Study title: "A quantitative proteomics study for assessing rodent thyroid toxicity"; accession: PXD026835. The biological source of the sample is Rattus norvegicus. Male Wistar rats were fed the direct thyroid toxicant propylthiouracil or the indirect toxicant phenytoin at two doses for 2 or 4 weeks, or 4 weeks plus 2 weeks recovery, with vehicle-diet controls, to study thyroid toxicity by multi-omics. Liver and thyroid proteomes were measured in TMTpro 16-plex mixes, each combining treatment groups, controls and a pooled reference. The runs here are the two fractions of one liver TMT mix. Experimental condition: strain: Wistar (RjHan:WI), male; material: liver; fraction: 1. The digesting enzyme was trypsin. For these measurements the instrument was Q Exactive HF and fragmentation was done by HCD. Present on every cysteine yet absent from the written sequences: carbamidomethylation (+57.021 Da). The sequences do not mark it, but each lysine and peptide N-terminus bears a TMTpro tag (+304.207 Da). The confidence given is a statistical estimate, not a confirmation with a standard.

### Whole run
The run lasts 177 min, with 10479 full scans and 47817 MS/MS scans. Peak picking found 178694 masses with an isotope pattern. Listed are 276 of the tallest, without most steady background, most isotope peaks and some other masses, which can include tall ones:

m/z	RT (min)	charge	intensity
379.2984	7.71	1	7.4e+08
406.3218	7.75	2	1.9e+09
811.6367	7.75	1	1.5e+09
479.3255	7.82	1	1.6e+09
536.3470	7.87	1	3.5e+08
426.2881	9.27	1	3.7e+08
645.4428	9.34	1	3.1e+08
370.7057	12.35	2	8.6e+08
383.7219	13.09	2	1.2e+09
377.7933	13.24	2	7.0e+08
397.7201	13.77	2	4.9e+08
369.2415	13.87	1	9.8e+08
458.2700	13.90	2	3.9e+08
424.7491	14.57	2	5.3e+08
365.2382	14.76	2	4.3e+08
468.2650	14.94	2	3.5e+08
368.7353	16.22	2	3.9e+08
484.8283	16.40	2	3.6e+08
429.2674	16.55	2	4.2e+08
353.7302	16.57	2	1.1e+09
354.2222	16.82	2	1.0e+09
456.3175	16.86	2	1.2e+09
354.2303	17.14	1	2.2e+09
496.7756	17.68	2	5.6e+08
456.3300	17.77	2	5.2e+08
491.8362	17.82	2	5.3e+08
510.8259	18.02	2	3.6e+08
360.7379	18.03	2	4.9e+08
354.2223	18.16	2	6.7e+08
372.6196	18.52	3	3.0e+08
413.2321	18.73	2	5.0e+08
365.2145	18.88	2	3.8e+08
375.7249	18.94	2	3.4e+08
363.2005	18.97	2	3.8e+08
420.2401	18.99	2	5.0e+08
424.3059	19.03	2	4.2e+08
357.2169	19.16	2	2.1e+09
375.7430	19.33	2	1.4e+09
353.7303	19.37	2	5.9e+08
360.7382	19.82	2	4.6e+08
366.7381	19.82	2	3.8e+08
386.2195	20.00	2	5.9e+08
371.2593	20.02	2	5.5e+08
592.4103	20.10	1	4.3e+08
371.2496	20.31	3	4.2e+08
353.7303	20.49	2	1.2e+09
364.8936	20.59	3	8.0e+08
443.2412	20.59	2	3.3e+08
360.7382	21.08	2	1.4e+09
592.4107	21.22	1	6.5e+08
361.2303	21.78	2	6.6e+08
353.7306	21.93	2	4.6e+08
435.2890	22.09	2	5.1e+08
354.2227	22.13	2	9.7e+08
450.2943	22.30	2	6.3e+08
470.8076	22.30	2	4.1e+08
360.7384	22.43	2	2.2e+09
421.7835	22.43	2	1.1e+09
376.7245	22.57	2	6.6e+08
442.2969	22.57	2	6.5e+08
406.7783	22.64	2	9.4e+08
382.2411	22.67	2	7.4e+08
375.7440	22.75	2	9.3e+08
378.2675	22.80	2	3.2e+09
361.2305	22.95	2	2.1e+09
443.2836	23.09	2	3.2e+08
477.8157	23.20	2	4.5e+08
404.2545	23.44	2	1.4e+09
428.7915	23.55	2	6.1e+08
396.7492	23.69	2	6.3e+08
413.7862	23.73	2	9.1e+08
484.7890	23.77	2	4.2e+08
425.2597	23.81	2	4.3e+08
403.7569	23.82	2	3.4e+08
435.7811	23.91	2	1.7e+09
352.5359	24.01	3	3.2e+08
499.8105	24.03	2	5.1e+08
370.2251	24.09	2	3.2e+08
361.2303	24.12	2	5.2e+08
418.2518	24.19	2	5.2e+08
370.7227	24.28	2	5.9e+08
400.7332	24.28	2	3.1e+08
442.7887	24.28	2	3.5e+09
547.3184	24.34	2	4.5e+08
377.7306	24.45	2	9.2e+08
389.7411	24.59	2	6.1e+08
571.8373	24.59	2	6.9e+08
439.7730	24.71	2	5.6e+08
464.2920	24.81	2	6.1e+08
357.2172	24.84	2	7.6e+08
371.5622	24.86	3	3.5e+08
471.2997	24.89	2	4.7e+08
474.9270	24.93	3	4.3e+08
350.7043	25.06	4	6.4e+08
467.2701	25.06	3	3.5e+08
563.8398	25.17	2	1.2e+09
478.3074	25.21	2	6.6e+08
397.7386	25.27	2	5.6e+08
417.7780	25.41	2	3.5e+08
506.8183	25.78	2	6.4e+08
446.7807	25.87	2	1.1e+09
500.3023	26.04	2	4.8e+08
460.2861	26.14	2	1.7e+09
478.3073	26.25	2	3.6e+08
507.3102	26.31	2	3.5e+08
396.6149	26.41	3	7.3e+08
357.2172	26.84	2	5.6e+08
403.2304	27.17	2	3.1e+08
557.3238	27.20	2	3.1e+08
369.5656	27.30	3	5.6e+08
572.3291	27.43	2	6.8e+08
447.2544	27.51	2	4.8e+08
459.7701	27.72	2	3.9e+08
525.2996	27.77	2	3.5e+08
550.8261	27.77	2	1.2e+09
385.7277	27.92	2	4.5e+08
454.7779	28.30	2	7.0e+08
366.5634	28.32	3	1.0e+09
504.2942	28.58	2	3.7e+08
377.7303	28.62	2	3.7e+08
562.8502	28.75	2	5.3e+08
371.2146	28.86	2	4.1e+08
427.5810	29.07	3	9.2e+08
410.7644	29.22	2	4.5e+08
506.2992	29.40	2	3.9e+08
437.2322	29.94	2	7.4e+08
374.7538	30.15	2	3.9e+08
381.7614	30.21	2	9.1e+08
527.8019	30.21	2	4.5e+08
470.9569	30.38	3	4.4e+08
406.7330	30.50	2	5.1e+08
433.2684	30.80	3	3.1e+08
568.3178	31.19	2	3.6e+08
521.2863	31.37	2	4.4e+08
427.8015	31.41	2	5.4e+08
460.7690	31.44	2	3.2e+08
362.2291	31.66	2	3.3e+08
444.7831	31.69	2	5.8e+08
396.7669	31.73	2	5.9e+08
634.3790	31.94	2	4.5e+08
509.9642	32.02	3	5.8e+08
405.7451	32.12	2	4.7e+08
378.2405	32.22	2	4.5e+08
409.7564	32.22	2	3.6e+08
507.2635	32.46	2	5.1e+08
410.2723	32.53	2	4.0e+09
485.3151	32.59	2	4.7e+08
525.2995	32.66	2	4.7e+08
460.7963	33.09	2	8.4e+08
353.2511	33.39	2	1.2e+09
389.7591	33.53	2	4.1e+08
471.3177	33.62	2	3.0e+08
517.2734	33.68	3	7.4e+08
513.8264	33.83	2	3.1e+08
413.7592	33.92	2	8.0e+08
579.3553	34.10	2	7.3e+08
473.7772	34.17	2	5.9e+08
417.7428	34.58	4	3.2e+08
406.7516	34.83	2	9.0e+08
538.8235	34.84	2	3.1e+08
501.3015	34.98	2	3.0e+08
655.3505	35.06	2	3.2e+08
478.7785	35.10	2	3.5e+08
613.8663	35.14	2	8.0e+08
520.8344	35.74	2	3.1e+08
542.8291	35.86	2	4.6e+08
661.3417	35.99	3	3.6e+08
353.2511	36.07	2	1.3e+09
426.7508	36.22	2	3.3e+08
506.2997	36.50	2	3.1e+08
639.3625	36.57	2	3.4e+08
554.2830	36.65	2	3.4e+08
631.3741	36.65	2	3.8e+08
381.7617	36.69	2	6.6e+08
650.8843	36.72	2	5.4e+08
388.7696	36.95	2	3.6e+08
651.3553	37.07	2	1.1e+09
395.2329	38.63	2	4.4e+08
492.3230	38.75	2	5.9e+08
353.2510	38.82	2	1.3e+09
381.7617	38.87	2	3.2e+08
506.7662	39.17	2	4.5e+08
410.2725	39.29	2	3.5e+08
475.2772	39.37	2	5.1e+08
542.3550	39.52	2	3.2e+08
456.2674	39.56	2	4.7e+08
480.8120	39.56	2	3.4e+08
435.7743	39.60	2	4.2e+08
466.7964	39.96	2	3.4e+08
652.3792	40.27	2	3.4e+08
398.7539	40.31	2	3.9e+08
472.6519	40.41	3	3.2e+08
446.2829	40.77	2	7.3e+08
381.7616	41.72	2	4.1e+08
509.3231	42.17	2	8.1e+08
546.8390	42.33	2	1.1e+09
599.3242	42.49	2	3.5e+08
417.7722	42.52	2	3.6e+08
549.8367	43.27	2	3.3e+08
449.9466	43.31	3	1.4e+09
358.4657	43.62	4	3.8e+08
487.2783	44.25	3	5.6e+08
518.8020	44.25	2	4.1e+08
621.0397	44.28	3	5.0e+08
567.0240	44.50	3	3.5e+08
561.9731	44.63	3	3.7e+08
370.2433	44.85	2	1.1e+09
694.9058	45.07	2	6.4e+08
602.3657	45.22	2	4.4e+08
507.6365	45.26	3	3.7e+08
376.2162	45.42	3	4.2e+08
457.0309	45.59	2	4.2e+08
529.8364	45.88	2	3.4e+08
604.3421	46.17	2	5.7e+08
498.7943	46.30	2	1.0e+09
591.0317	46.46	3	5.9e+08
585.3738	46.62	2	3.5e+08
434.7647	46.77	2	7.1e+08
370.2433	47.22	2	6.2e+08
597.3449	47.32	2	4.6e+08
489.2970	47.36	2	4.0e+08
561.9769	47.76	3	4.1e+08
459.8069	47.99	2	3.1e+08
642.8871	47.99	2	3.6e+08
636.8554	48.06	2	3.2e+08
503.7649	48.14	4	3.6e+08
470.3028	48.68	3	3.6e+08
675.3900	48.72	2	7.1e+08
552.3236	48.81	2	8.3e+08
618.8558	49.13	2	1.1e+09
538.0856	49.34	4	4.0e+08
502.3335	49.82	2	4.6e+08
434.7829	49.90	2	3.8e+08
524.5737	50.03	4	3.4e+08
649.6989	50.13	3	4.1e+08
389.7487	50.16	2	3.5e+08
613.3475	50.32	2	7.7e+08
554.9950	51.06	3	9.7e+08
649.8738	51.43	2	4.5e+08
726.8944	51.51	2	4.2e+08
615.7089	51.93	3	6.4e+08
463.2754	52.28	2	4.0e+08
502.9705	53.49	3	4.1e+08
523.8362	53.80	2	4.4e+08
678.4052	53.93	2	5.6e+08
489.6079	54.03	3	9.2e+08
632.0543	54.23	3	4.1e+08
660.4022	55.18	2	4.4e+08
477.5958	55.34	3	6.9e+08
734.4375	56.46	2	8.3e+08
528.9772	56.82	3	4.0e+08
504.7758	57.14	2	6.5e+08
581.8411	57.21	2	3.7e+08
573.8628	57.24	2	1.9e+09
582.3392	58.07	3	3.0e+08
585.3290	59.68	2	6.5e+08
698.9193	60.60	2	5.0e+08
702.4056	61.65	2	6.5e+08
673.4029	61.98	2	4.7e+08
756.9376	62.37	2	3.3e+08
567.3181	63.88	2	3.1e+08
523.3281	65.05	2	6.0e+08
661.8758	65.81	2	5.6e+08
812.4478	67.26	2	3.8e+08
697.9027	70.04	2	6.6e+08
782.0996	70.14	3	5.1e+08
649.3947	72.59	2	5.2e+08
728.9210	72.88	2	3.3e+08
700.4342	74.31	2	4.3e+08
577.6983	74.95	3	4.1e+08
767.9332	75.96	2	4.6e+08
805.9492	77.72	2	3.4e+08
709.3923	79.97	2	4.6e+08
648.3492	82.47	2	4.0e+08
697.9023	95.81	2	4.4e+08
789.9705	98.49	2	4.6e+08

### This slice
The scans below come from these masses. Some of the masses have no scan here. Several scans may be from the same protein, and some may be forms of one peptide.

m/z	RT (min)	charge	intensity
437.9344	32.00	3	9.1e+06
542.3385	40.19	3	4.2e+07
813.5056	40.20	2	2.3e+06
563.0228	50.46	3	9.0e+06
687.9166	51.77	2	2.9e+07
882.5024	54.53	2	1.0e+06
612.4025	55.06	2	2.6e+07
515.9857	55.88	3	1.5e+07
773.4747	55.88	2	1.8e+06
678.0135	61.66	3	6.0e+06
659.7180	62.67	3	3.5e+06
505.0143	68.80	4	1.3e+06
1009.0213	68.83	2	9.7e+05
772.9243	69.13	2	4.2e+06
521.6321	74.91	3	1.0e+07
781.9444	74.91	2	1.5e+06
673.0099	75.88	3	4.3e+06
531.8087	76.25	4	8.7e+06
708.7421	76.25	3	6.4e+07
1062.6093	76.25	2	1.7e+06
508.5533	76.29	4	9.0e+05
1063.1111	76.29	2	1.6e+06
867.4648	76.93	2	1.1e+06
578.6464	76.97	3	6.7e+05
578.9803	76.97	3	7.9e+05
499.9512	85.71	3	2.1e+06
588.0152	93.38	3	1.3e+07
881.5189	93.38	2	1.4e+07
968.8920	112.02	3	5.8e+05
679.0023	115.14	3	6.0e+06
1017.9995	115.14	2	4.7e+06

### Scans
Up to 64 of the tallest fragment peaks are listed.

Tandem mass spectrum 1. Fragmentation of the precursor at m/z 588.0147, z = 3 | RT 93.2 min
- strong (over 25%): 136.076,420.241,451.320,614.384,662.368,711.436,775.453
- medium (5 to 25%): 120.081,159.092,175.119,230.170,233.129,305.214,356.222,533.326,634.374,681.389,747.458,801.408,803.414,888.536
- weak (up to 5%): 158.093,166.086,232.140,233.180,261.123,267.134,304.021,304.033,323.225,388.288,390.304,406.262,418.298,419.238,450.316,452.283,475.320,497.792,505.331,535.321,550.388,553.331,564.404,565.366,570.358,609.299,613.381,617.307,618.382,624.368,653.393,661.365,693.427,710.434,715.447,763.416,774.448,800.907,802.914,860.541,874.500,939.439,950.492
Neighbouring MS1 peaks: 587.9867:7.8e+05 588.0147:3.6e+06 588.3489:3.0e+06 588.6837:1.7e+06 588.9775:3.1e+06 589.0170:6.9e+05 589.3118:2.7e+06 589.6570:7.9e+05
Peak annotations: {"451.320": "y1 +K", "614.384": "y2 +Y", "711.436": "y3 +P", "356.222": "y3++", "874.500": "y4 +Y", "420.241": "b1 +D", "533.326": "b2 +I", "662.368": "b3 +E", "775.453": "b4 +L", "888.536": "b5 +L", "693.427": "y3-H2O", "505.331": "a2", "634.374": "a3", "747.458": "a4", "860.541": "a5", "233.129": "internal-YP-CO", "261.123": "internal-YP", "136.076": "Y immonium", "305.214": "whole tag"}
Best match: DIELLYPYK
Conf.: secure, 99%
Also possible: none in contention
Source protein: Epoxide hydrolase 1 (Ephx1, P07687)

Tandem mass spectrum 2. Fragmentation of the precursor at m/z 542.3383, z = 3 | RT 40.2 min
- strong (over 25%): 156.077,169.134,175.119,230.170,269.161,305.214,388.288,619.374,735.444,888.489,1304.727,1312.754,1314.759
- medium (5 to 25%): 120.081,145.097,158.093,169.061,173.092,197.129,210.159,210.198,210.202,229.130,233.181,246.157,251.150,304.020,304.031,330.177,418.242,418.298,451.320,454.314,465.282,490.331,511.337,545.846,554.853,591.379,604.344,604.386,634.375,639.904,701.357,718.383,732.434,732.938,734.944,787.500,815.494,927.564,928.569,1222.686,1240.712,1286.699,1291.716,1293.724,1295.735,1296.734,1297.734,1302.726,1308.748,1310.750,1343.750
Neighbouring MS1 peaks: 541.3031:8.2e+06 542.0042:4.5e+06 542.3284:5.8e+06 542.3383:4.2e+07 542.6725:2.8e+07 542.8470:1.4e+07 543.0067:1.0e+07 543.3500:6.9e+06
Peak annotations: {"175.119": "y1 +R", "246.157": "y2 +A", "418.242": "y4 +AT", "604.344": "y6 +SV", "718.383": "y7 +N", "888.489": "y9 +GL", "454.314": "b3++ +KGL", "511.337": "b4++ +N", "554.853": "b5++ +S", "604.386": "b6++ +V", "639.904": "b7++ +A", "158.093": "y1-NH3", "229.130": "y2-NH3", "330.177": "y3-NH3", "701.357": "y7-NH3", "545.846": "b5-H2O++", "305.214": "whole tag"}
Best match: KGLNSVATAR
Conf.: secure, 99%
Also possible: none in contention
Source protein: Epoxide hydrolase 1 (Ephx1, P07687)

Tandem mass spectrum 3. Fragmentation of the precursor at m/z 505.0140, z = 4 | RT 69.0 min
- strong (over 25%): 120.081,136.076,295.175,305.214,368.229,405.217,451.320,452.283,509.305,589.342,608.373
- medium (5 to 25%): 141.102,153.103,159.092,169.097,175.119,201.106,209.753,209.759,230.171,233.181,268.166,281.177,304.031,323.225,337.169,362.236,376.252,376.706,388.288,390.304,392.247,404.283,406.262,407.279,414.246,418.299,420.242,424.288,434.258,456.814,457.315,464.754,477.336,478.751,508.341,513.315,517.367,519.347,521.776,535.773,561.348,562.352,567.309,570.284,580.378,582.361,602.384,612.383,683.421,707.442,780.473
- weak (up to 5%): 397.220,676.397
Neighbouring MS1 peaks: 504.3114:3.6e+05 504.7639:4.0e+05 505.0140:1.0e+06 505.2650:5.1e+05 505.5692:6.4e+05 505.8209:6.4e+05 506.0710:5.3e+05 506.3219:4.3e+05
Peak annotations: {"451.320": "y1 +K", "582.361": "y2 +M", "452.283": "b1 +F", "589.342": "b2 +H", "295.175": "b2++", "376.706": "b3++ +Y", "405.217": "b4++ +G", "478.751": "b5++ +F", "535.773": "b6++ +N", "570.284": "b7-H2O++", "424.288": "a1", "561.348": "a2", "120.081": "F immonium", "136.076": "Y immonium", "305.214": "whole tag", "562.352": "a2 13C"}
Best match: FHYGFNSNYMK via the M+1 peak
Conf.: secure, 99%
Also possible: none in contention
Source protein: Epoxide hydrolase 1 (Ephx1, P07687)

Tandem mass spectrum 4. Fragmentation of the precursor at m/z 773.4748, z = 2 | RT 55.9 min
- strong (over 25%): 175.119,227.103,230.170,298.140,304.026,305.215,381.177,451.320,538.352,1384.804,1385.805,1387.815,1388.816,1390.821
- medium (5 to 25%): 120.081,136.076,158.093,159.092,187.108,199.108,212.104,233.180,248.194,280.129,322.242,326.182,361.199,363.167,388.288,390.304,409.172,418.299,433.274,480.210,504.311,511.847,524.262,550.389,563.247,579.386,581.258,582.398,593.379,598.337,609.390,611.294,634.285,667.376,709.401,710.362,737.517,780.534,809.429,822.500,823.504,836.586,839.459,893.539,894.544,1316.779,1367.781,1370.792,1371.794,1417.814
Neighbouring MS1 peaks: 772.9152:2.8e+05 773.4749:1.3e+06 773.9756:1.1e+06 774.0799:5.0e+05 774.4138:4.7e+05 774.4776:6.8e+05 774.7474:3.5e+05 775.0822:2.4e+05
Peak annotations: {"175.119": "y1 +R", "361.199": "y2 +W", "524.262": "y3 +Y", "611.294": "y4 +S", "710.362": "y5 +V", "809.429": "y6 +V", "737.517": "b1 +K", "836.586": "b2 +V", "511.847": "b4++ +VS", "593.379": "b5++ +Y", "158.093": "y1-NH3", "136.076": "Y immonium", "159.092": "W immonium", "305.215": "whole tag"}
Best match: KVVSYWR
Conf.: secure, 99%
Also possible: none in contention
Source protein: Epoxide hydrolase 1 (Ephx1, P07687)

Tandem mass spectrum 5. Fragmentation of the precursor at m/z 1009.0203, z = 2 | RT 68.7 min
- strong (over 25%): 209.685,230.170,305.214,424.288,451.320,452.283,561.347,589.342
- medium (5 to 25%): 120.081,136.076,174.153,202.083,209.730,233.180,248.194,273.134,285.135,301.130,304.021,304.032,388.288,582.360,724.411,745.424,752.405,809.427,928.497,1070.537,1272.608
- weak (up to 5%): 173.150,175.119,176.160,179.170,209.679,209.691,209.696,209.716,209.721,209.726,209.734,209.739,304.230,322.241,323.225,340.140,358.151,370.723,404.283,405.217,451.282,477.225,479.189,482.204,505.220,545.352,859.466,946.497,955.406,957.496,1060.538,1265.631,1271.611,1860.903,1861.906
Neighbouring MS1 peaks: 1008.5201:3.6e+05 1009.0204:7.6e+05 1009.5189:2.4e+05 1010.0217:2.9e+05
Peak annotations: {"451.320": "y1 +K", "582.360": "y2 +M", "745.424": "y3 +Y", "859.466": "y4 +N", "946.497": "y5 +S", "1060.538": "y6 +N", "452.283": "b1 +F", "589.342": "b2 +H", "752.405": "b3 +Y", "809.427": "b4 +G", "1070.537": "b6 +FN", "1271.611": "b8 +SN", "424.288": "a1", "561.347": "a2", "724.411": "a3", "202.083": "internal-NS", "273.134": "internal-HY-CO", "301.130": "internal-HY", "358.151": "internal-HYG", "479.189": "internal-NSNY", "482.204": "internal-YGFN", "505.220": "internal-HYGF", "120.081": "F immonium", "136.076": "Y immonium", "305.214": "whole tag", "1272.608": "b8 13C"}
Best match: FHYGFNSNYMK via the M+1 peak
Conf.: secure, 99%
Also possible: none in contention
Source protein: Epoxide hydrolase 1 (Ephx1, P07687)

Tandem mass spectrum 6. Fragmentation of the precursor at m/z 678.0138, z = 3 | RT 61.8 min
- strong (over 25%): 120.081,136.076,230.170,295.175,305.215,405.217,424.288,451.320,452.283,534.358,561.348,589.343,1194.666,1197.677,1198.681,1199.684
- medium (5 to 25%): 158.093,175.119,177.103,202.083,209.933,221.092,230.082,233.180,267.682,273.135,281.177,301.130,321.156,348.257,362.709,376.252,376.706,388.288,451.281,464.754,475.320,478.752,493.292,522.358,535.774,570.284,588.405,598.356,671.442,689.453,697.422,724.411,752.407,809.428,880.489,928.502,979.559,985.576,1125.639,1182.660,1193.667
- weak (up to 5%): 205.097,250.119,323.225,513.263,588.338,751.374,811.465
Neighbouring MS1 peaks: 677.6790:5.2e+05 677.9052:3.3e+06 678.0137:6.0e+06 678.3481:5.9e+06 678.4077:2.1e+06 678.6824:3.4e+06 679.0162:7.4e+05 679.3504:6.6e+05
Peak annotations: {"451.320": "y1 +K", "598.356": "y2 +M[+15.9949]", "452.283": "b1 +F", "589.343": "b2 +H", "295.175": "b2++", "752.407": "b3 +Y", "376.706": "b3++", "809.428": "b4 +G", "405.217": "b4++", "478.752": "b5++ +F", "535.774": "b6++ +N", "534.358": "y2-CH4SO", "697.422": "y3-CH4SO", "811.465": "y4-CH4SO", "570.284": "b7-H2O++", "424.288": "a1", "561.348": "a2", "724.411": "a3", "177.103": "internal-GF-CO", "202.083": "internal-NS", "205.097": "internal-GF", "221.092": "internal-YG", "273.135": "internal-HY-CO", "301.130": "internal-HY", "120.081": "F immonium", "136.076": "Y immonium", "305.215": "whole tag"}
Best match: FHYGFNSNYM[+15.9949]K
Conf.: secure, 99%
Also possible: none in contention
Source protein: Epoxide hydrolase 1 (Ephx1, P07687)
Probably co-isolated: AVLTVTQYR, charge 2, m/z 677.91; its peaks: y1 175.119, b2 475.320, b3 588.405, b4 689.453, y7 880.489, y8 979.559

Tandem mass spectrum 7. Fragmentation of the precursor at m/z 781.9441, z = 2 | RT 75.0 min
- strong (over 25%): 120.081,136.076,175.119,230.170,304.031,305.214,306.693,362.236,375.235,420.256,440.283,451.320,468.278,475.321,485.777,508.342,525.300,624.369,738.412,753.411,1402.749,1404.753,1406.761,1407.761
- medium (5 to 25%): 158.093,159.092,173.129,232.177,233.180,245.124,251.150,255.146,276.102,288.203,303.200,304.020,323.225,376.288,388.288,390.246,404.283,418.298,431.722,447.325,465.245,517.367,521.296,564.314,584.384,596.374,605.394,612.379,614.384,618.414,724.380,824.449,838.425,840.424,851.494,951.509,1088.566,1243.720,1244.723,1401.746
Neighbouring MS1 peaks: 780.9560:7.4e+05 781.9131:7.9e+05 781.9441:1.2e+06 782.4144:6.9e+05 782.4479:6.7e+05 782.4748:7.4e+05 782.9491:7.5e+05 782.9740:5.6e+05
Peak annotations: {"175.119": "y1 +R", "375.235": "y3 +IS", "724.380": "y6 +MAF", "838.425": "y7 +N", "951.509": "y8 +L", "1088.566": "y9 +H", "362.236": "b1 +G", "475.321": "b2 +L", "612.379": "b3 +H", "420.256": "b5++ +LN", "485.777": "b6++ +M", "521.296": "b7++ +A", "158.093": "y1-NH3", "245.124": "y2-NH3", "447.325": "a2", "584.384": "a3", "120.081": "F immonium", "305.214": "whole tag"}
Best match: GLHLNMAFISR
Conf.: secure, 99%
Also possible: none in contention
Source protein: Epoxide hydrolase 1 (Ephx1, P07687)

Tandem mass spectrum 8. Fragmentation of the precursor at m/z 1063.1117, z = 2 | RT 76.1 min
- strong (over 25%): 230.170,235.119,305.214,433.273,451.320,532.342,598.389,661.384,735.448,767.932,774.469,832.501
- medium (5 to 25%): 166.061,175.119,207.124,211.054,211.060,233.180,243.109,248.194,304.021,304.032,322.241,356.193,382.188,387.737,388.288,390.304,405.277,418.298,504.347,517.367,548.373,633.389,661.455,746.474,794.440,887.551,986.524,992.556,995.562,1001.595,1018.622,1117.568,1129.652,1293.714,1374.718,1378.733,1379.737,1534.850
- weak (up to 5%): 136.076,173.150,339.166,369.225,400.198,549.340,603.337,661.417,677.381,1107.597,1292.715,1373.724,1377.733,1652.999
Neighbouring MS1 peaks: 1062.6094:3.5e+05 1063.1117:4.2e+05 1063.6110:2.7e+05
Peak annotations: {"451.320": "y1 +K", "598.389": "y2 +F", "735.448": "y3 +H", "832.501": "y4 +P", "995.562": "y5 +Y", "433.273": "b1 +Q", "532.342": "b2 +V", "661.384": "b3 +E", "774.469": "b4 +I", "887.551": "b5 +L", "1001.595": "b6 +N", "1129.652": "b7 +Q", "1292.715": "b8 +Y", "405.277": "a1", "504.347": "a2", "633.389": "a3", "746.474": "a4", "207.124": "internal-PH-CO", "235.119": "internal-PH", "243.109": "internal-NQ", "356.193": "internal-LNQ", "382.188": "internal-PHF", "136.076": "Y immonium", "305.214": "whole tag", "1293.714": "b8 13C"}
Best match: QVEILNQYPHFK via the M+1 peak
Conf.: secure, 99%
Also possible: none in contention
Source protein: Epoxide hydrolase 1 (Ephx1, P07687)

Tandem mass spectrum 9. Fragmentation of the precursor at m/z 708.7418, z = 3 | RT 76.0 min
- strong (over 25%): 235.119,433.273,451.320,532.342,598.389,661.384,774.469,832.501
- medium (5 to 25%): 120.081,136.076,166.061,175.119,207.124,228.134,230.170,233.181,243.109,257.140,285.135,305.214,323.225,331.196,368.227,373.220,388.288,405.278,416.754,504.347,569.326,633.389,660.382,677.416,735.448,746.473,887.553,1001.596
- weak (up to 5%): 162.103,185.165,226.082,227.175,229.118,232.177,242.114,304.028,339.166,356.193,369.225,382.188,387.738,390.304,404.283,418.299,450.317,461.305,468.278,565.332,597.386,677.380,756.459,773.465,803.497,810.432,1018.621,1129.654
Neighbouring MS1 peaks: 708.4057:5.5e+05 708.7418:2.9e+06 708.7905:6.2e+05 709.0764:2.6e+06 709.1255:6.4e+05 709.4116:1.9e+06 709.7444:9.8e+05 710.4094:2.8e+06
Peak annotations: {"451.320": "y1 +K", "598.389": "y2 +F", "735.448": "y3 +H", "368.227": "y3++", "832.501": "y4 +P", "416.754": "y4++", "433.273": "b1 +Q", "532.342": "b2 +V", "661.384": "b3 +E", "774.469": "b4 +I", "887.553": "b5 +L", "1001.596": "b6 +N", "1129.654": "b7 +Q", "756.459": "b4-H2O", "405.278": "a1", "504.347": "a2", "633.389": "a3", "746.473": "a4", "207.124": "internal-PH-CO", "227.175": "internal-IL", "228.134": "internal-LN", "229.118": "internal-VE", "235.119": "internal-PH", "243.109": "internal-NQ", "257.140": "internal-HF-CO", "285.135": "internal-HF", "356.193": "internal-LNQ", "382.188": "internal-PHF", "120.081": "F immonium", "136.076": "Y immonium", "305.214": "whole tag"}
Best match: QVEILNQYPHFK
Conf.: secure, 99%
Also possible: none in contention
Source protein: Epoxide hydrolase 1 (Ephx1, P07687)

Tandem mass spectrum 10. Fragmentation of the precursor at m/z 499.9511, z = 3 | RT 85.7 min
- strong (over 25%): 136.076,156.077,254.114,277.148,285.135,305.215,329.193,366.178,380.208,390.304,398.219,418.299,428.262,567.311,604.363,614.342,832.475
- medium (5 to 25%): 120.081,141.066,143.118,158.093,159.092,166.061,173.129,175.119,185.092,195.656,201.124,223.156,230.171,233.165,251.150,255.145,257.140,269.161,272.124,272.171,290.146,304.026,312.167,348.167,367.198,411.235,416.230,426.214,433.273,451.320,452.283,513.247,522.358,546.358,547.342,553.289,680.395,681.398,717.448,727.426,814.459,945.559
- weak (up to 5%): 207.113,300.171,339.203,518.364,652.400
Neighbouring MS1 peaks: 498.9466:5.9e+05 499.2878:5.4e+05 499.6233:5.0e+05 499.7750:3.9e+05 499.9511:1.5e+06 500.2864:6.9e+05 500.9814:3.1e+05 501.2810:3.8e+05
Peak annotations: {"156.077": "y1 +H", "269.161": "y2 +I", "416.230": "y3 +F", "553.289": "y4 +H", "277.148": "y4++", "418.299": "b1 +I", "547.342": "b2 +E", "604.363": "b3 +G", "717.448": "b4 +L", "832.475": "b5 +D", "945.559": "b6 +I", "251.150": "y2-H2O", "398.219": "y3-H2O", "814.459": "b5-H2O", "390.304": "a1", "366.178": "internal-DIH", "513.247": "internal-DIHF", "120.081": "F immonium", "305.215": "whole tag"}
Best match: IEGLDIHFIH
Conf.: secure, 99%
Also possible: none in contention
Source protein: Epoxide hydrolase 1 (Ephx1, P07687)

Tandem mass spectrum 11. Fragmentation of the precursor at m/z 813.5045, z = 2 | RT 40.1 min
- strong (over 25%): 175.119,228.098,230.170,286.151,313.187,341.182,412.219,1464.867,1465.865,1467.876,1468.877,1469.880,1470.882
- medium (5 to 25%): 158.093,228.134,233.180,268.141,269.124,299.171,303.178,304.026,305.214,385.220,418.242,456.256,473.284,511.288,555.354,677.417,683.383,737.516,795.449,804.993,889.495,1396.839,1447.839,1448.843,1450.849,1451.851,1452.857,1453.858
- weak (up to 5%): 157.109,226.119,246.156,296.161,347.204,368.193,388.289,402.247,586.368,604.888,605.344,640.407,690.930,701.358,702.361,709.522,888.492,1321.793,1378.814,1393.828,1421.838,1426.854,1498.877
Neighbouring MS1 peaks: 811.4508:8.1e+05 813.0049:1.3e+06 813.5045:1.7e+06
Peak annotations: {"175.119": "y1 +R", "246.156": "y2 +A", "347.204": "y3 +T", "418.242": "y4 +A", "888.492": "y9", "737.516": "b1 +K", "157.109": "y1-H2O", "158.093": "y1-NH3", "701.358": "y7-NH3", "709.522": "a1", "305.214": "whole tag", "702.361": "y7-NH3 13C", "889.495": "y9 13C"}
Best match: KGLNSVATAR via the M+1 peak
Conf.: probable, 85%
Also possible: other [outside chance, 15%]
Source protein: Epoxide hydrolase 1 (Ephx1, P07687)

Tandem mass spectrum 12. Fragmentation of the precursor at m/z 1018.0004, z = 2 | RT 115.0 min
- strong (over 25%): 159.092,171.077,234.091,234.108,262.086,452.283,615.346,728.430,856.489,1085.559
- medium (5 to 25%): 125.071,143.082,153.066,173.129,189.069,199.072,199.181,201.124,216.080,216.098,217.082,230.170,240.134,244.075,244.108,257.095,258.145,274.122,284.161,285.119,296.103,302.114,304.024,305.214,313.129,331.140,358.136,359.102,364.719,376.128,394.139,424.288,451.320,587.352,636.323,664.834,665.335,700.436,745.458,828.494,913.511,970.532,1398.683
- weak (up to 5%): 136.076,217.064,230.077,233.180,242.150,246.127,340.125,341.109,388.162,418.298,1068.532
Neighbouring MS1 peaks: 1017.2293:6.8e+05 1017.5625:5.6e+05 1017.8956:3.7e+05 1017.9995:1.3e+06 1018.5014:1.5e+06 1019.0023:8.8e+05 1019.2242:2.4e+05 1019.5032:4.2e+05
Peak annotations: {"234.108": "y2 +TN", "394.139": "y3 +C", "452.283": "b1 +F", "615.346": "b2 +Y", "728.430": "b3 +I", "856.489": "b4 +Q", "913.511": "b5 +G", "970.532": "b6 +G", "1085.559": "b7 +D", "216.098": "y2-H2O", "217.082": "y2-NH3", "376.128": "y3-H2O", "1068.532": "b7-NH3", "424.288": "a1", "587.352": "a2", "700.436": "a3", "828.494": "a4", "173.129": "internal-SL-CO", "201.124": "internal-SL", "230.077": "internal-GGD", "234.091": "internal-CT-CO", "240.134": "internal-GSL-H2O", "242.150": "internal-IQ", "244.075": "internal-CT-H2O", "244.108": "internal-WG", "246.127": "internal-IC-CO", "258.145": "internal-GSL", "262.086": "internal-CT", "274.122": "internal-IC", "302.114": "internal-DW", "313.129": "internal-WGS-H2O", "331.140": "internal-WGS", "358.136": "internal-QGGD", "136.076": "Y immonium", "159.092": "W immonium", "305.214": "whole tag"}
Best match: FYIQGGDWGSLICTN
Conf.: secure, 99%
Also possible: none in contention
Source protein: Epoxide hydrolase 1 (Ephx1, P07687)

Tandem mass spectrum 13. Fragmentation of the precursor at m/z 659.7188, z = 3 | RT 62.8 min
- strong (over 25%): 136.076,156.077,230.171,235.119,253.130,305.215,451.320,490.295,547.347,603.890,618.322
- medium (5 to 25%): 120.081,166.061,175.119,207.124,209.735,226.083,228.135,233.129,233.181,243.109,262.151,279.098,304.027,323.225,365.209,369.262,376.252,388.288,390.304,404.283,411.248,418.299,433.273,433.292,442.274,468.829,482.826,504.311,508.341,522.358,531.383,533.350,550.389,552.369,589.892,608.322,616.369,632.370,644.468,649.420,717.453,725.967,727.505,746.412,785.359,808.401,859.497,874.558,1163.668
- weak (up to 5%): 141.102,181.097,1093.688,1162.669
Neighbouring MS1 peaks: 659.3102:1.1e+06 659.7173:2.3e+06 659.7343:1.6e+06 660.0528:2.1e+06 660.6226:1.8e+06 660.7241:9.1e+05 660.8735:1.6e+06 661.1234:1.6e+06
Peak annotations: {"156.077": "y1 +H", "253.130": "y2 +P", "369.262": "b1++ +K", "433.292": "b2++ +Q", "482.826": "b3++ +V", "1093.688": "b4 +E", "547.347": "b4++", "603.890": "b5++ +I", "717.453": "b7++ +LN", "235.119": "y2-H2O", "136.076": "Y immonium", "305.215": "whole tag"}
Best match: KQVEILNQYPH
Conf.: secure, 99%
Also possible: none in contention
Source protein: Epoxide hydrolase 1 (Ephx1, P07687)

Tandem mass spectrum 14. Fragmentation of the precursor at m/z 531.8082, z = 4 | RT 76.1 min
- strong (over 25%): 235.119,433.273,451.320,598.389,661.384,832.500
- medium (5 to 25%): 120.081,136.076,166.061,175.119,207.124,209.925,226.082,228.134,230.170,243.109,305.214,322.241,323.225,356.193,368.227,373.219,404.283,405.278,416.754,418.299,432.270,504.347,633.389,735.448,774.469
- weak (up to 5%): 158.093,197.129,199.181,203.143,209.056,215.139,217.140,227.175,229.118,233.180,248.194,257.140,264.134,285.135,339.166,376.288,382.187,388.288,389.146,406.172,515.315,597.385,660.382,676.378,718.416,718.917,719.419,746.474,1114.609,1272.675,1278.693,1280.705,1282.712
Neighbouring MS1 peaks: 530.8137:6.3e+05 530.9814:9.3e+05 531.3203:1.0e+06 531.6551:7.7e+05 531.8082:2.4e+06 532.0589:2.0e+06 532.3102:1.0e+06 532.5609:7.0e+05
The same neutral mass as scan 9, in a different charge state and at about the same time. Recurring here: that scan's b3, b4, y1, y2, y3, y3++, y4 and y4++.
Peak annotations: {"451.320": "y1 +K", "598.389": "y2 +F", "735.448": "y3 +H", "368.227": "y3++", "832.500": "y4 +P", "416.754": "y4++", "433.273": "b1 +Q", "661.384": "b3 +VE", "774.469": "b4 +I", "718.416": "y3-NH3", "515.315": "b2-NH3", "405.278": "a1", "504.347": "a2", "633.389": "a3", "746.474": "a4", "199.181": "internal-IL-CO", "207.124": "internal-PH-CO", "227.175": "internal-IL", "228.134": "internal-LN", "229.118": "internal-VE", "235.119": "internal-PH", "243.109": "internal-NQ", "257.140": "internal-HF-CO", "285.135": "internal-HF", "356.193": "internal-LNQ", "382.187": "internal-PHF", "406.172": "internal-NQY", "120.081": "F immonium", "136.076": "Y immonium", "305.214": "whole tag"}
Best match: QVEILNQYPHFK
Conf.: secure, 99%
Also possible: none in contention
Source protein: Epoxide hydrolase 1 (Ephx1, P07687)

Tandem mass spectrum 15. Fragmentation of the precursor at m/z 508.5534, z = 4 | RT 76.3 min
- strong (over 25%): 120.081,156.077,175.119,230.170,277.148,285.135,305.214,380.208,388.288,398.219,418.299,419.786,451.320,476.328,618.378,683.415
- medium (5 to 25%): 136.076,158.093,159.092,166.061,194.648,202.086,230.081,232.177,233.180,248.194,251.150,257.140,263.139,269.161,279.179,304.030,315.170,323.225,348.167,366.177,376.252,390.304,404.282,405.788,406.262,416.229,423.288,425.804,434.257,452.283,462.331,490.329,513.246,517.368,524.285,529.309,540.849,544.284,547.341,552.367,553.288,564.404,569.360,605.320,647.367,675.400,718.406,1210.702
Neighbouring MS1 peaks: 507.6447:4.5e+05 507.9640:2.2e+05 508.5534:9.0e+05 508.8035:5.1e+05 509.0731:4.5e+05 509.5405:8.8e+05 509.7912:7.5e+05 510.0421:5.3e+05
Compared with scan 10, this peptide measures about 533.35 Da heavier. The peaks in common include scan 10's y1, y2, y3, y4 and y4++.
Peak annotations: {"156.077": "y1 +H", "269.161": "y2 +I", "416.229": "y3 +F", "553.288": "y4 +H", "277.148": "y4++", "406.262": "b1 +T", "419.786": "b2++ +K", "476.328": "b3++ +I", "540.849": "b4++ +E", "569.360": "b5++ +G", "683.415": "b7++ +LD", "251.150": "y2-H2O", "398.219": "y3-H2O", "366.177": "internal-DIH", "513.246": "internal-DIHF", "120.081": "F immonium", "305.214": "whole tag"}
Best match: TKIEGLDIHFIH
Conf.: secure, 99%
Also possible: none in contention
Source protein: Epoxide hydrolase 1 (Ephx1, P07687)

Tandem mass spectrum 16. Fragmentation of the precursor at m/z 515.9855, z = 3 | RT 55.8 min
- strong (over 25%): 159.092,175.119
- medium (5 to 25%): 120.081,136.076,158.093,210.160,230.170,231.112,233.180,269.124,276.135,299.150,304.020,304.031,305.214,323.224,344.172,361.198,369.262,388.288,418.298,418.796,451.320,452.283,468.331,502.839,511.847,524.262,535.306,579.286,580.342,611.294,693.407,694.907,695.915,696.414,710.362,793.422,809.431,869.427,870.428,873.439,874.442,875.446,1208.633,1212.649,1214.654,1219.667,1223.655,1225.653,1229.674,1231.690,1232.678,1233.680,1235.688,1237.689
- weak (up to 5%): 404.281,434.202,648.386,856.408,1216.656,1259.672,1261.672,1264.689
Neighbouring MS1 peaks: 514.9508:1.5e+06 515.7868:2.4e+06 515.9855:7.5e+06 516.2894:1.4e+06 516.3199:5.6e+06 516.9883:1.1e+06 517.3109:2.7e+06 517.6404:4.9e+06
Same neutral mass as scan 4, in a different charge state and at about the same time. Shared peaks include scan 4's b4++, y1, y2, y3, y4, y5 and y6.
Peak annotations: {"175.119": "y1 +R", "361.198": "y2 +W", "524.262": "y3 +Y", "611.294": "y4 +S", "710.362": "y5 +V", "809.431": "y6 +V", "369.262": "b1++ +K", "418.796": "b2++ +V", "468.331": "b3++ +V", "511.847": "b4++ +S", "158.093": "y1-NH3", "344.172": "y2-NH3", "502.839": "b4-H2O++", "136.076": "Y immonium", "159.092": "W immonium", "305.214": "whole tag"}
Best match: KVVSYWR
Conf.: secure, 99%
Also possible: none in contention
Source protein: Epoxide hydrolase 1 (Ephx1, P07687)

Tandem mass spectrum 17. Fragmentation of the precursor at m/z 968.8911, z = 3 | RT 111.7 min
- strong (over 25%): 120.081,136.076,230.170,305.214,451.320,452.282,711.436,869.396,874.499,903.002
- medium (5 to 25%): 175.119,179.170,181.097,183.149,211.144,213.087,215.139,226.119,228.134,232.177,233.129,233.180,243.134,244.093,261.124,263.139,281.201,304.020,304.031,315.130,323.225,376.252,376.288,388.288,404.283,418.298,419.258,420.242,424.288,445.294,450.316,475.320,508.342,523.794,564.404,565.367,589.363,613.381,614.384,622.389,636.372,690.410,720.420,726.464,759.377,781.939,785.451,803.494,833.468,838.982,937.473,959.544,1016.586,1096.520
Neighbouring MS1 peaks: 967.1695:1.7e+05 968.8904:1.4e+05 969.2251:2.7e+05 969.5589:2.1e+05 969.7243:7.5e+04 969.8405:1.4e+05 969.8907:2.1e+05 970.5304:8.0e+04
Relative to scan 1, this peptide measures about 1142.63 Da heavier. Recurring here: scan 1's y1, y2, y3 and y4.
Peak annotations: {"451.320": "y1 +K", "614.384": "y2 +Y", "711.436": "y3 +P", "874.499": "y4 +Y", "452.282": "b1 +F", "565.367": "b2 +L", "622.389": "b3 +G", "785.451": "b4 +Y", "781.939": "b8++", "903.002": "b10++ +IE", "959.544": "b11++ +L", "424.288": "a1", "215.139": "internal-IE-CO", "233.129": "internal-YP-CO", "243.134": "internal-IE", "261.124": "internal-YP", "120.081": "F immonium", "136.076": "Y immonium", "305.214": "whole tag"}
Best match: FLGYTEKDIELLYPYK
Conf.: secure, 99%
Also possible: none in contention
Source protein: Epoxide hydrolase 1 (Ephx1, P07687)

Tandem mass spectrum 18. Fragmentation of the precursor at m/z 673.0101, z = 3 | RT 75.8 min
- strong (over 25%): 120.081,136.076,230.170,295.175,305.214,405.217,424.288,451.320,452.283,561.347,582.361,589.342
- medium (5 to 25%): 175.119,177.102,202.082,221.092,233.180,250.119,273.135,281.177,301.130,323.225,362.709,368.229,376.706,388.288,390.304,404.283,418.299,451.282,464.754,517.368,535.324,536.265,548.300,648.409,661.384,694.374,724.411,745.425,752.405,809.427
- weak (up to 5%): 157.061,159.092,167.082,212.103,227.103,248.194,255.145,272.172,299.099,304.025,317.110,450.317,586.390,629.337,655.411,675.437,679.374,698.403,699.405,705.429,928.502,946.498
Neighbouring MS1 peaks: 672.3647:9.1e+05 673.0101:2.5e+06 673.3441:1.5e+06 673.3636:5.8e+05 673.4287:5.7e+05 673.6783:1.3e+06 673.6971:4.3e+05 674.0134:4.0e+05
Relative to scan 6, the neutral mass is about 15.01 Da lighter. Shared peaks include scan 6's b1, b2, b2++, b3, b3++, b4, b4++ and y1.
Peak annotations: {"451.320": "y1 +K", "582.361": "y2 +M", "745.425": "y3 +Y", "946.498": "y5 +SN", "452.283": "b1 +F", "589.342": "b2 +H", "295.175": "b2++", "752.405": "b3 +Y", "376.706": "b3++", "809.427": "b4 +G", "405.217": "b4++", "536.265": "b6++ +FN[+0.9840]", "424.288": "a1", "561.347": "a2", "724.411": "a3", "202.082": "internal-SN", "221.092": "internal-YG", "273.135": "internal-HY-CO", "299.099": "internal-N[+0.9840]SN-H2O", "301.130": "internal-HY", "317.110": "internal-N[+0.9840]SN", "120.081": "F immonium", "136.076": "Y immonium", "305.214": "whole tag"}
Best match: FHYGFN[+0.9840]SNYMK
Conf.: secure, 98%
Also possible: none in contention
Source protein: Epoxide hydrolase 1 (Ephx1, P07687)

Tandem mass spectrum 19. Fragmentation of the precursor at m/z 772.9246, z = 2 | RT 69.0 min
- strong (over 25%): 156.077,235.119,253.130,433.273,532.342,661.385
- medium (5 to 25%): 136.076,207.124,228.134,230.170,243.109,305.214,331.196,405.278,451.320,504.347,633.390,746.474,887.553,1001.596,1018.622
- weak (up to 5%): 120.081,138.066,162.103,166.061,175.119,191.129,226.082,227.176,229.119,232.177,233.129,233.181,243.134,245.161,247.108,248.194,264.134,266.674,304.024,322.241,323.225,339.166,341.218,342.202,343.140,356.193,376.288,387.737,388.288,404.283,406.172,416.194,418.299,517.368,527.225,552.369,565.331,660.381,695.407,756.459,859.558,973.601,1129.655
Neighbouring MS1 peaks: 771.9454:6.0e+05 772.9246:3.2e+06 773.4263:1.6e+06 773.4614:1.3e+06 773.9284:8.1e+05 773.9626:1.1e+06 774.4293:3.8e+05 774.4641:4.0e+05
Relative to scan 13, the neutral mass is about 432.30 Da lighter. The peaks in common include that scan's y1 and y2. Shifted by that mass: scan 13's b4 to 661.385 (b3 here).
Peak annotations: {"156.077": "y1 +H", "253.130": "y2 +P", "416.194": "y3 +Y", "433.273": "b1 +Q", "532.342": "b2 +V", "661.385": "b3 +E", "887.553": "b5 +IL", "1001.596": "b6 +N", "1129.655": "b7 +Q", "138.066": "y1-H2O", "235.119": "y2-H2O", "527.225": "y4-NH3", "756.459": "b4-H2O", "405.278": "a1", "504.347": "a2", "633.390": "a3", "859.558": "a5", "973.601": "a6", "227.176": "internal-IL", "228.134": "internal-LN", "229.119": "internal-VE", "243.109": "internal-NQ", "243.134": "internal-EI", "341.218": "internal-ILN", "342.202": "internal-VEI", "356.193": "internal-LNQ", "406.172": "internal-NQY", "136.076": "Y immonium", "305.214": "whole tag"}
Best match: QVEILNQYPH
Conf.: secure, 99%
Also possible: none in contention
Source protein: Epoxide hydrolase 1 (Ephx1, P07687)

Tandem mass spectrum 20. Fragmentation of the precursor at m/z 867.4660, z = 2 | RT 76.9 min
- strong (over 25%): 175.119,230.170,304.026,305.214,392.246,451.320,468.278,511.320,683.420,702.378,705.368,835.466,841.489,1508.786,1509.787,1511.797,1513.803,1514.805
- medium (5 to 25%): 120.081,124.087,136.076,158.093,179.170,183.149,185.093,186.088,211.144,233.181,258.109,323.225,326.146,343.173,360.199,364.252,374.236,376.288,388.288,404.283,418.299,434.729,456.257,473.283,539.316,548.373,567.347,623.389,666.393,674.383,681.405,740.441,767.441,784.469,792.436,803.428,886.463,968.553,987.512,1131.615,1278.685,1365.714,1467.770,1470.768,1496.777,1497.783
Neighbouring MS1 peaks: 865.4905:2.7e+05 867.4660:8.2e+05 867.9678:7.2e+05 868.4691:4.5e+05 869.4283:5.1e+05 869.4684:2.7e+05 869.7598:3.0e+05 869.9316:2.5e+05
Peak annotations: {"175.119": "y1 +R", "360.199": "y3 +GQ", "473.283": "y4 +L", "683.420": "y6 +PL", "784.469": "y7 +T", "392.246": "b1 +S", "539.316": "b2 +F", "702.378": "b3 +Y", "803.428": "b4 +T", "158.093": "y1-NH3", "343.173": "y3-NH3", "456.257": "y4-NH3", "666.393": "y6-NH3", "767.441": "y7-NH3", "968.553": "y9-CH4SO", "1131.615": "y10-CH4SO", "1278.685": "y11-CH4SO", "886.463": "b5-CH4SO", "987.512": "b6-CH4SO", "364.252": "a1", "511.320": "a2", "674.383": "a3", "835.466": "p-CH4SO++", "120.081": "F immonium", "136.076": "Y immonium", "305.214": "whole tag"}
Best match: SFYTM[+15.9949]TPLLGQR
Conf.: secure, 99%
Also possible: none in contention
Source protein: Epoxide hydrolase 1 (Ephx1, P07687)

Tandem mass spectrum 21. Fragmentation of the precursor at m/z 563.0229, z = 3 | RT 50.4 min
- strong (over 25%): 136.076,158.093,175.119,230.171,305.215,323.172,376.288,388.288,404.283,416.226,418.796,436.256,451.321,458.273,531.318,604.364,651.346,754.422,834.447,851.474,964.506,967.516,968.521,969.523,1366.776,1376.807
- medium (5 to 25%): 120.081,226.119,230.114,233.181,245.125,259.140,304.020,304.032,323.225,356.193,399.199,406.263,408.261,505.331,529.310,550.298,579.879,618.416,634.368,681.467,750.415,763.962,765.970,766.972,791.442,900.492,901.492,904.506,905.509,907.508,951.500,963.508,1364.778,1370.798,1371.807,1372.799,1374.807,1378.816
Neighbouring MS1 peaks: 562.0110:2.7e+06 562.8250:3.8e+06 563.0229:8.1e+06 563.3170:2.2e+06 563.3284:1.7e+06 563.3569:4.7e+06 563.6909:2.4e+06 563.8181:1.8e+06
Peak annotations: {"175.119": "y1 +R", "416.226": "y4 +PSG", "529.310": "y5 +L", "754.422": "y7 +PQ", "851.474": "y8 +P", "404.283": "b1 +V", "418.796": "b2++ +K", "579.879": "b5++ +PPQ", "158.093": "y1-NH3", "399.199": "y4-NH3", "834.447": "y8-NH3", "376.288": "a1", "323.172": "internal-PPQ", "436.256": "internal-PPQL", "305.215": "whole tag"}
Best match: VKPPQLPSGR
Conf.: secure, 99%
Also possible: none in contention
Source protein: Epoxide hydrolase 1 (Ephx1, P07687)

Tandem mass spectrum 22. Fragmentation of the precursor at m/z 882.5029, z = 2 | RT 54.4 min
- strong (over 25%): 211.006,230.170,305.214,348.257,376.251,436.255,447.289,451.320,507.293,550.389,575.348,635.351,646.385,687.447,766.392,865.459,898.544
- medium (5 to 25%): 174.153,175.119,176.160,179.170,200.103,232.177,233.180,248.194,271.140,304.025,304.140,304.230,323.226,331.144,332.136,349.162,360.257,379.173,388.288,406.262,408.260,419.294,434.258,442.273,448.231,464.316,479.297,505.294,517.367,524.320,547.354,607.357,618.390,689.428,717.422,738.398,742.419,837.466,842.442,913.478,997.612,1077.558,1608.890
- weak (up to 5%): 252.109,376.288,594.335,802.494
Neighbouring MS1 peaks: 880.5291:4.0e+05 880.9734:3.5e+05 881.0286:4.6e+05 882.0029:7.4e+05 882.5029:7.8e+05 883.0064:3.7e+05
Peak annotations: {"451.320": "y1 +K", "550.389": "y2 +V", "687.447": "y3 +H", "898.544": "y5 +PN", "997.612": "y6 +V", "436.255": "b1 +M", "507.293": "b2 +A", "635.351": "b3 +Q", "766.392": "b4 +M", "865.459": "b5 +V", "408.260": "a1", "479.297": "a2", "607.357": "a3", "738.398": "a4", "837.466": "a5", "331.144": "internal-AQM", "349.162": "internal-PNH", "448.231": "internal-VPNH", "305.214": "whole tag"}
Best match: MAQMVPNHVK via the M+1 peak
Conf.: secure, 99%
Also possible: none in contention
Source protein: Epoxide hydrolase 1 (Ephx1, P07687)

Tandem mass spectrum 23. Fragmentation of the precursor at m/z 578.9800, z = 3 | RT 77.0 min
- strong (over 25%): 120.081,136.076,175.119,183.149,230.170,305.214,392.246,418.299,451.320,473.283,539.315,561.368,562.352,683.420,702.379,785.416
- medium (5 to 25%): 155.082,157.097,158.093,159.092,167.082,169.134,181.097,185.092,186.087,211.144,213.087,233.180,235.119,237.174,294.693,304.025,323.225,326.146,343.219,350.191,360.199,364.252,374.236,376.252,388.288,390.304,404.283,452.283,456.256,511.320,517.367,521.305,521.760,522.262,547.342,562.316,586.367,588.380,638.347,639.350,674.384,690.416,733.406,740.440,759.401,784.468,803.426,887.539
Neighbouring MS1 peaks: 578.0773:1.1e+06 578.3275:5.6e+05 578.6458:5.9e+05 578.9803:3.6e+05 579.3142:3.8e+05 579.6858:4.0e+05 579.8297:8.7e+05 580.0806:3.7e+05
Peak annotations: {"175.119": "y1 +R", "360.199": "y3 +GQ", "473.283": "y4 +L", "586.367": "y5 +L", "683.420": "y6 +P", "784.468": "y7 +T", "392.246": "b1 +S", "539.315": "b2 +F", "702.379": "b3 +Y", "803.426": "b4 +T", "158.093": "y1-NH3", "456.256": "y4-NH3", "521.305": "b2-H2O", "785.416": "b4-H2O", "364.252": "a1", "511.320": "a2", "674.384": "a3", "183.149": "internal-PL-CO", "186.087": "internal-GQ", "211.144": "internal-PL", "120.081": "F immonium", "136.076": "Y immonium", "305.214": "whole tag"}
Best match: SFYTM[+15.9949]TPLLGQR via the M+1 peak
Conf.: secure, 99%
Also possible: none in contention
Source protein: Epoxide hydrolase 1 (Ephx1, P07687)

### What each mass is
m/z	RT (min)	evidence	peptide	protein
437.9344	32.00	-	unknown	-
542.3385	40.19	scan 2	KGLNSVATAR	Ephx1
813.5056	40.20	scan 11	KGLNSVATAR via the M+1 peak	Ephx1
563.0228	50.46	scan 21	VKPPQLPSGR	Ephx1
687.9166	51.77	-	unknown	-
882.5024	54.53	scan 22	MAQMVPNHVK via the M+1 peak	Ephx1
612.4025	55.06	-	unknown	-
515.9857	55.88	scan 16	KVVSYWR	Ephx1
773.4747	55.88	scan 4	KVVSYWR	Ephx1
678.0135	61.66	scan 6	FHYGFNSNYM[+15.9949]K	Ephx1
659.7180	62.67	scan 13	KQVEILNQYPH	Ephx1
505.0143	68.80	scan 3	FHYGFNSNYMK via the M+1 peak	Ephx1
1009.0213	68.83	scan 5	FHYGFNSNYMK via the M+1 peak	Ephx1
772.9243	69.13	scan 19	QVEILNQYPH	Ephx1
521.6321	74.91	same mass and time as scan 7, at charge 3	GLHLNMAFISR	Ephx1
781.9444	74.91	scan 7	GLHLNMAFISR	Ephx1
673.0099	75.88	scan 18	FHYGFN[+0.9840]SNYMK	Ephx1
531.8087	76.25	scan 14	QVEILNQYPHFK	Ephx1
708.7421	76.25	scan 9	QVEILNQYPHFK	Ephx1
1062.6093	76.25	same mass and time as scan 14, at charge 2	QVEILNQYPHFK	Ephx1
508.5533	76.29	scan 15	TKIEGLDIHFIH	Ephx1
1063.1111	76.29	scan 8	QVEILNQYPHFK via the M+1 peak	Ephx1
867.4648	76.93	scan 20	SFYTM[+15.9949]TPLLGQR	Ephx1
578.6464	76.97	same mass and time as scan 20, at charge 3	SFYTM[+15.9949]TPLLGQR	Ephx1
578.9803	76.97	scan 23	SFYTM[+15.9949]TPLLGQR via the M+1 peak	Ephx1
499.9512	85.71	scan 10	IEGLDIHFIH	Ephx1
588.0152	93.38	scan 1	DIELLYPYK	Ephx1
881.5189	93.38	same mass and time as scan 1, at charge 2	DIELLYPYK	Ephx1
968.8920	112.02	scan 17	FLGYTEKDIELLYPYK	Ephx1
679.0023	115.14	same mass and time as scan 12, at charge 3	FYIQGGDWGSLICTN	Ephx1
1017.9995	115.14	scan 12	FYIQGGDWGSLICTN	Ephx1

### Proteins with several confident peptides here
- Scans 1, 2, 3, 4, 5, 6, 7, 8, 9, 10, 11, 12, 13, 14, 15, 16, 17, 18, 19, 20, 21, 22 and 23: 15 peptides of Epoxide hydrolase 1 (Ephx1, P07687). These scans cover residues 81-98, 105-139, 197-206, 220-267 and 271-286 of its 455 residues.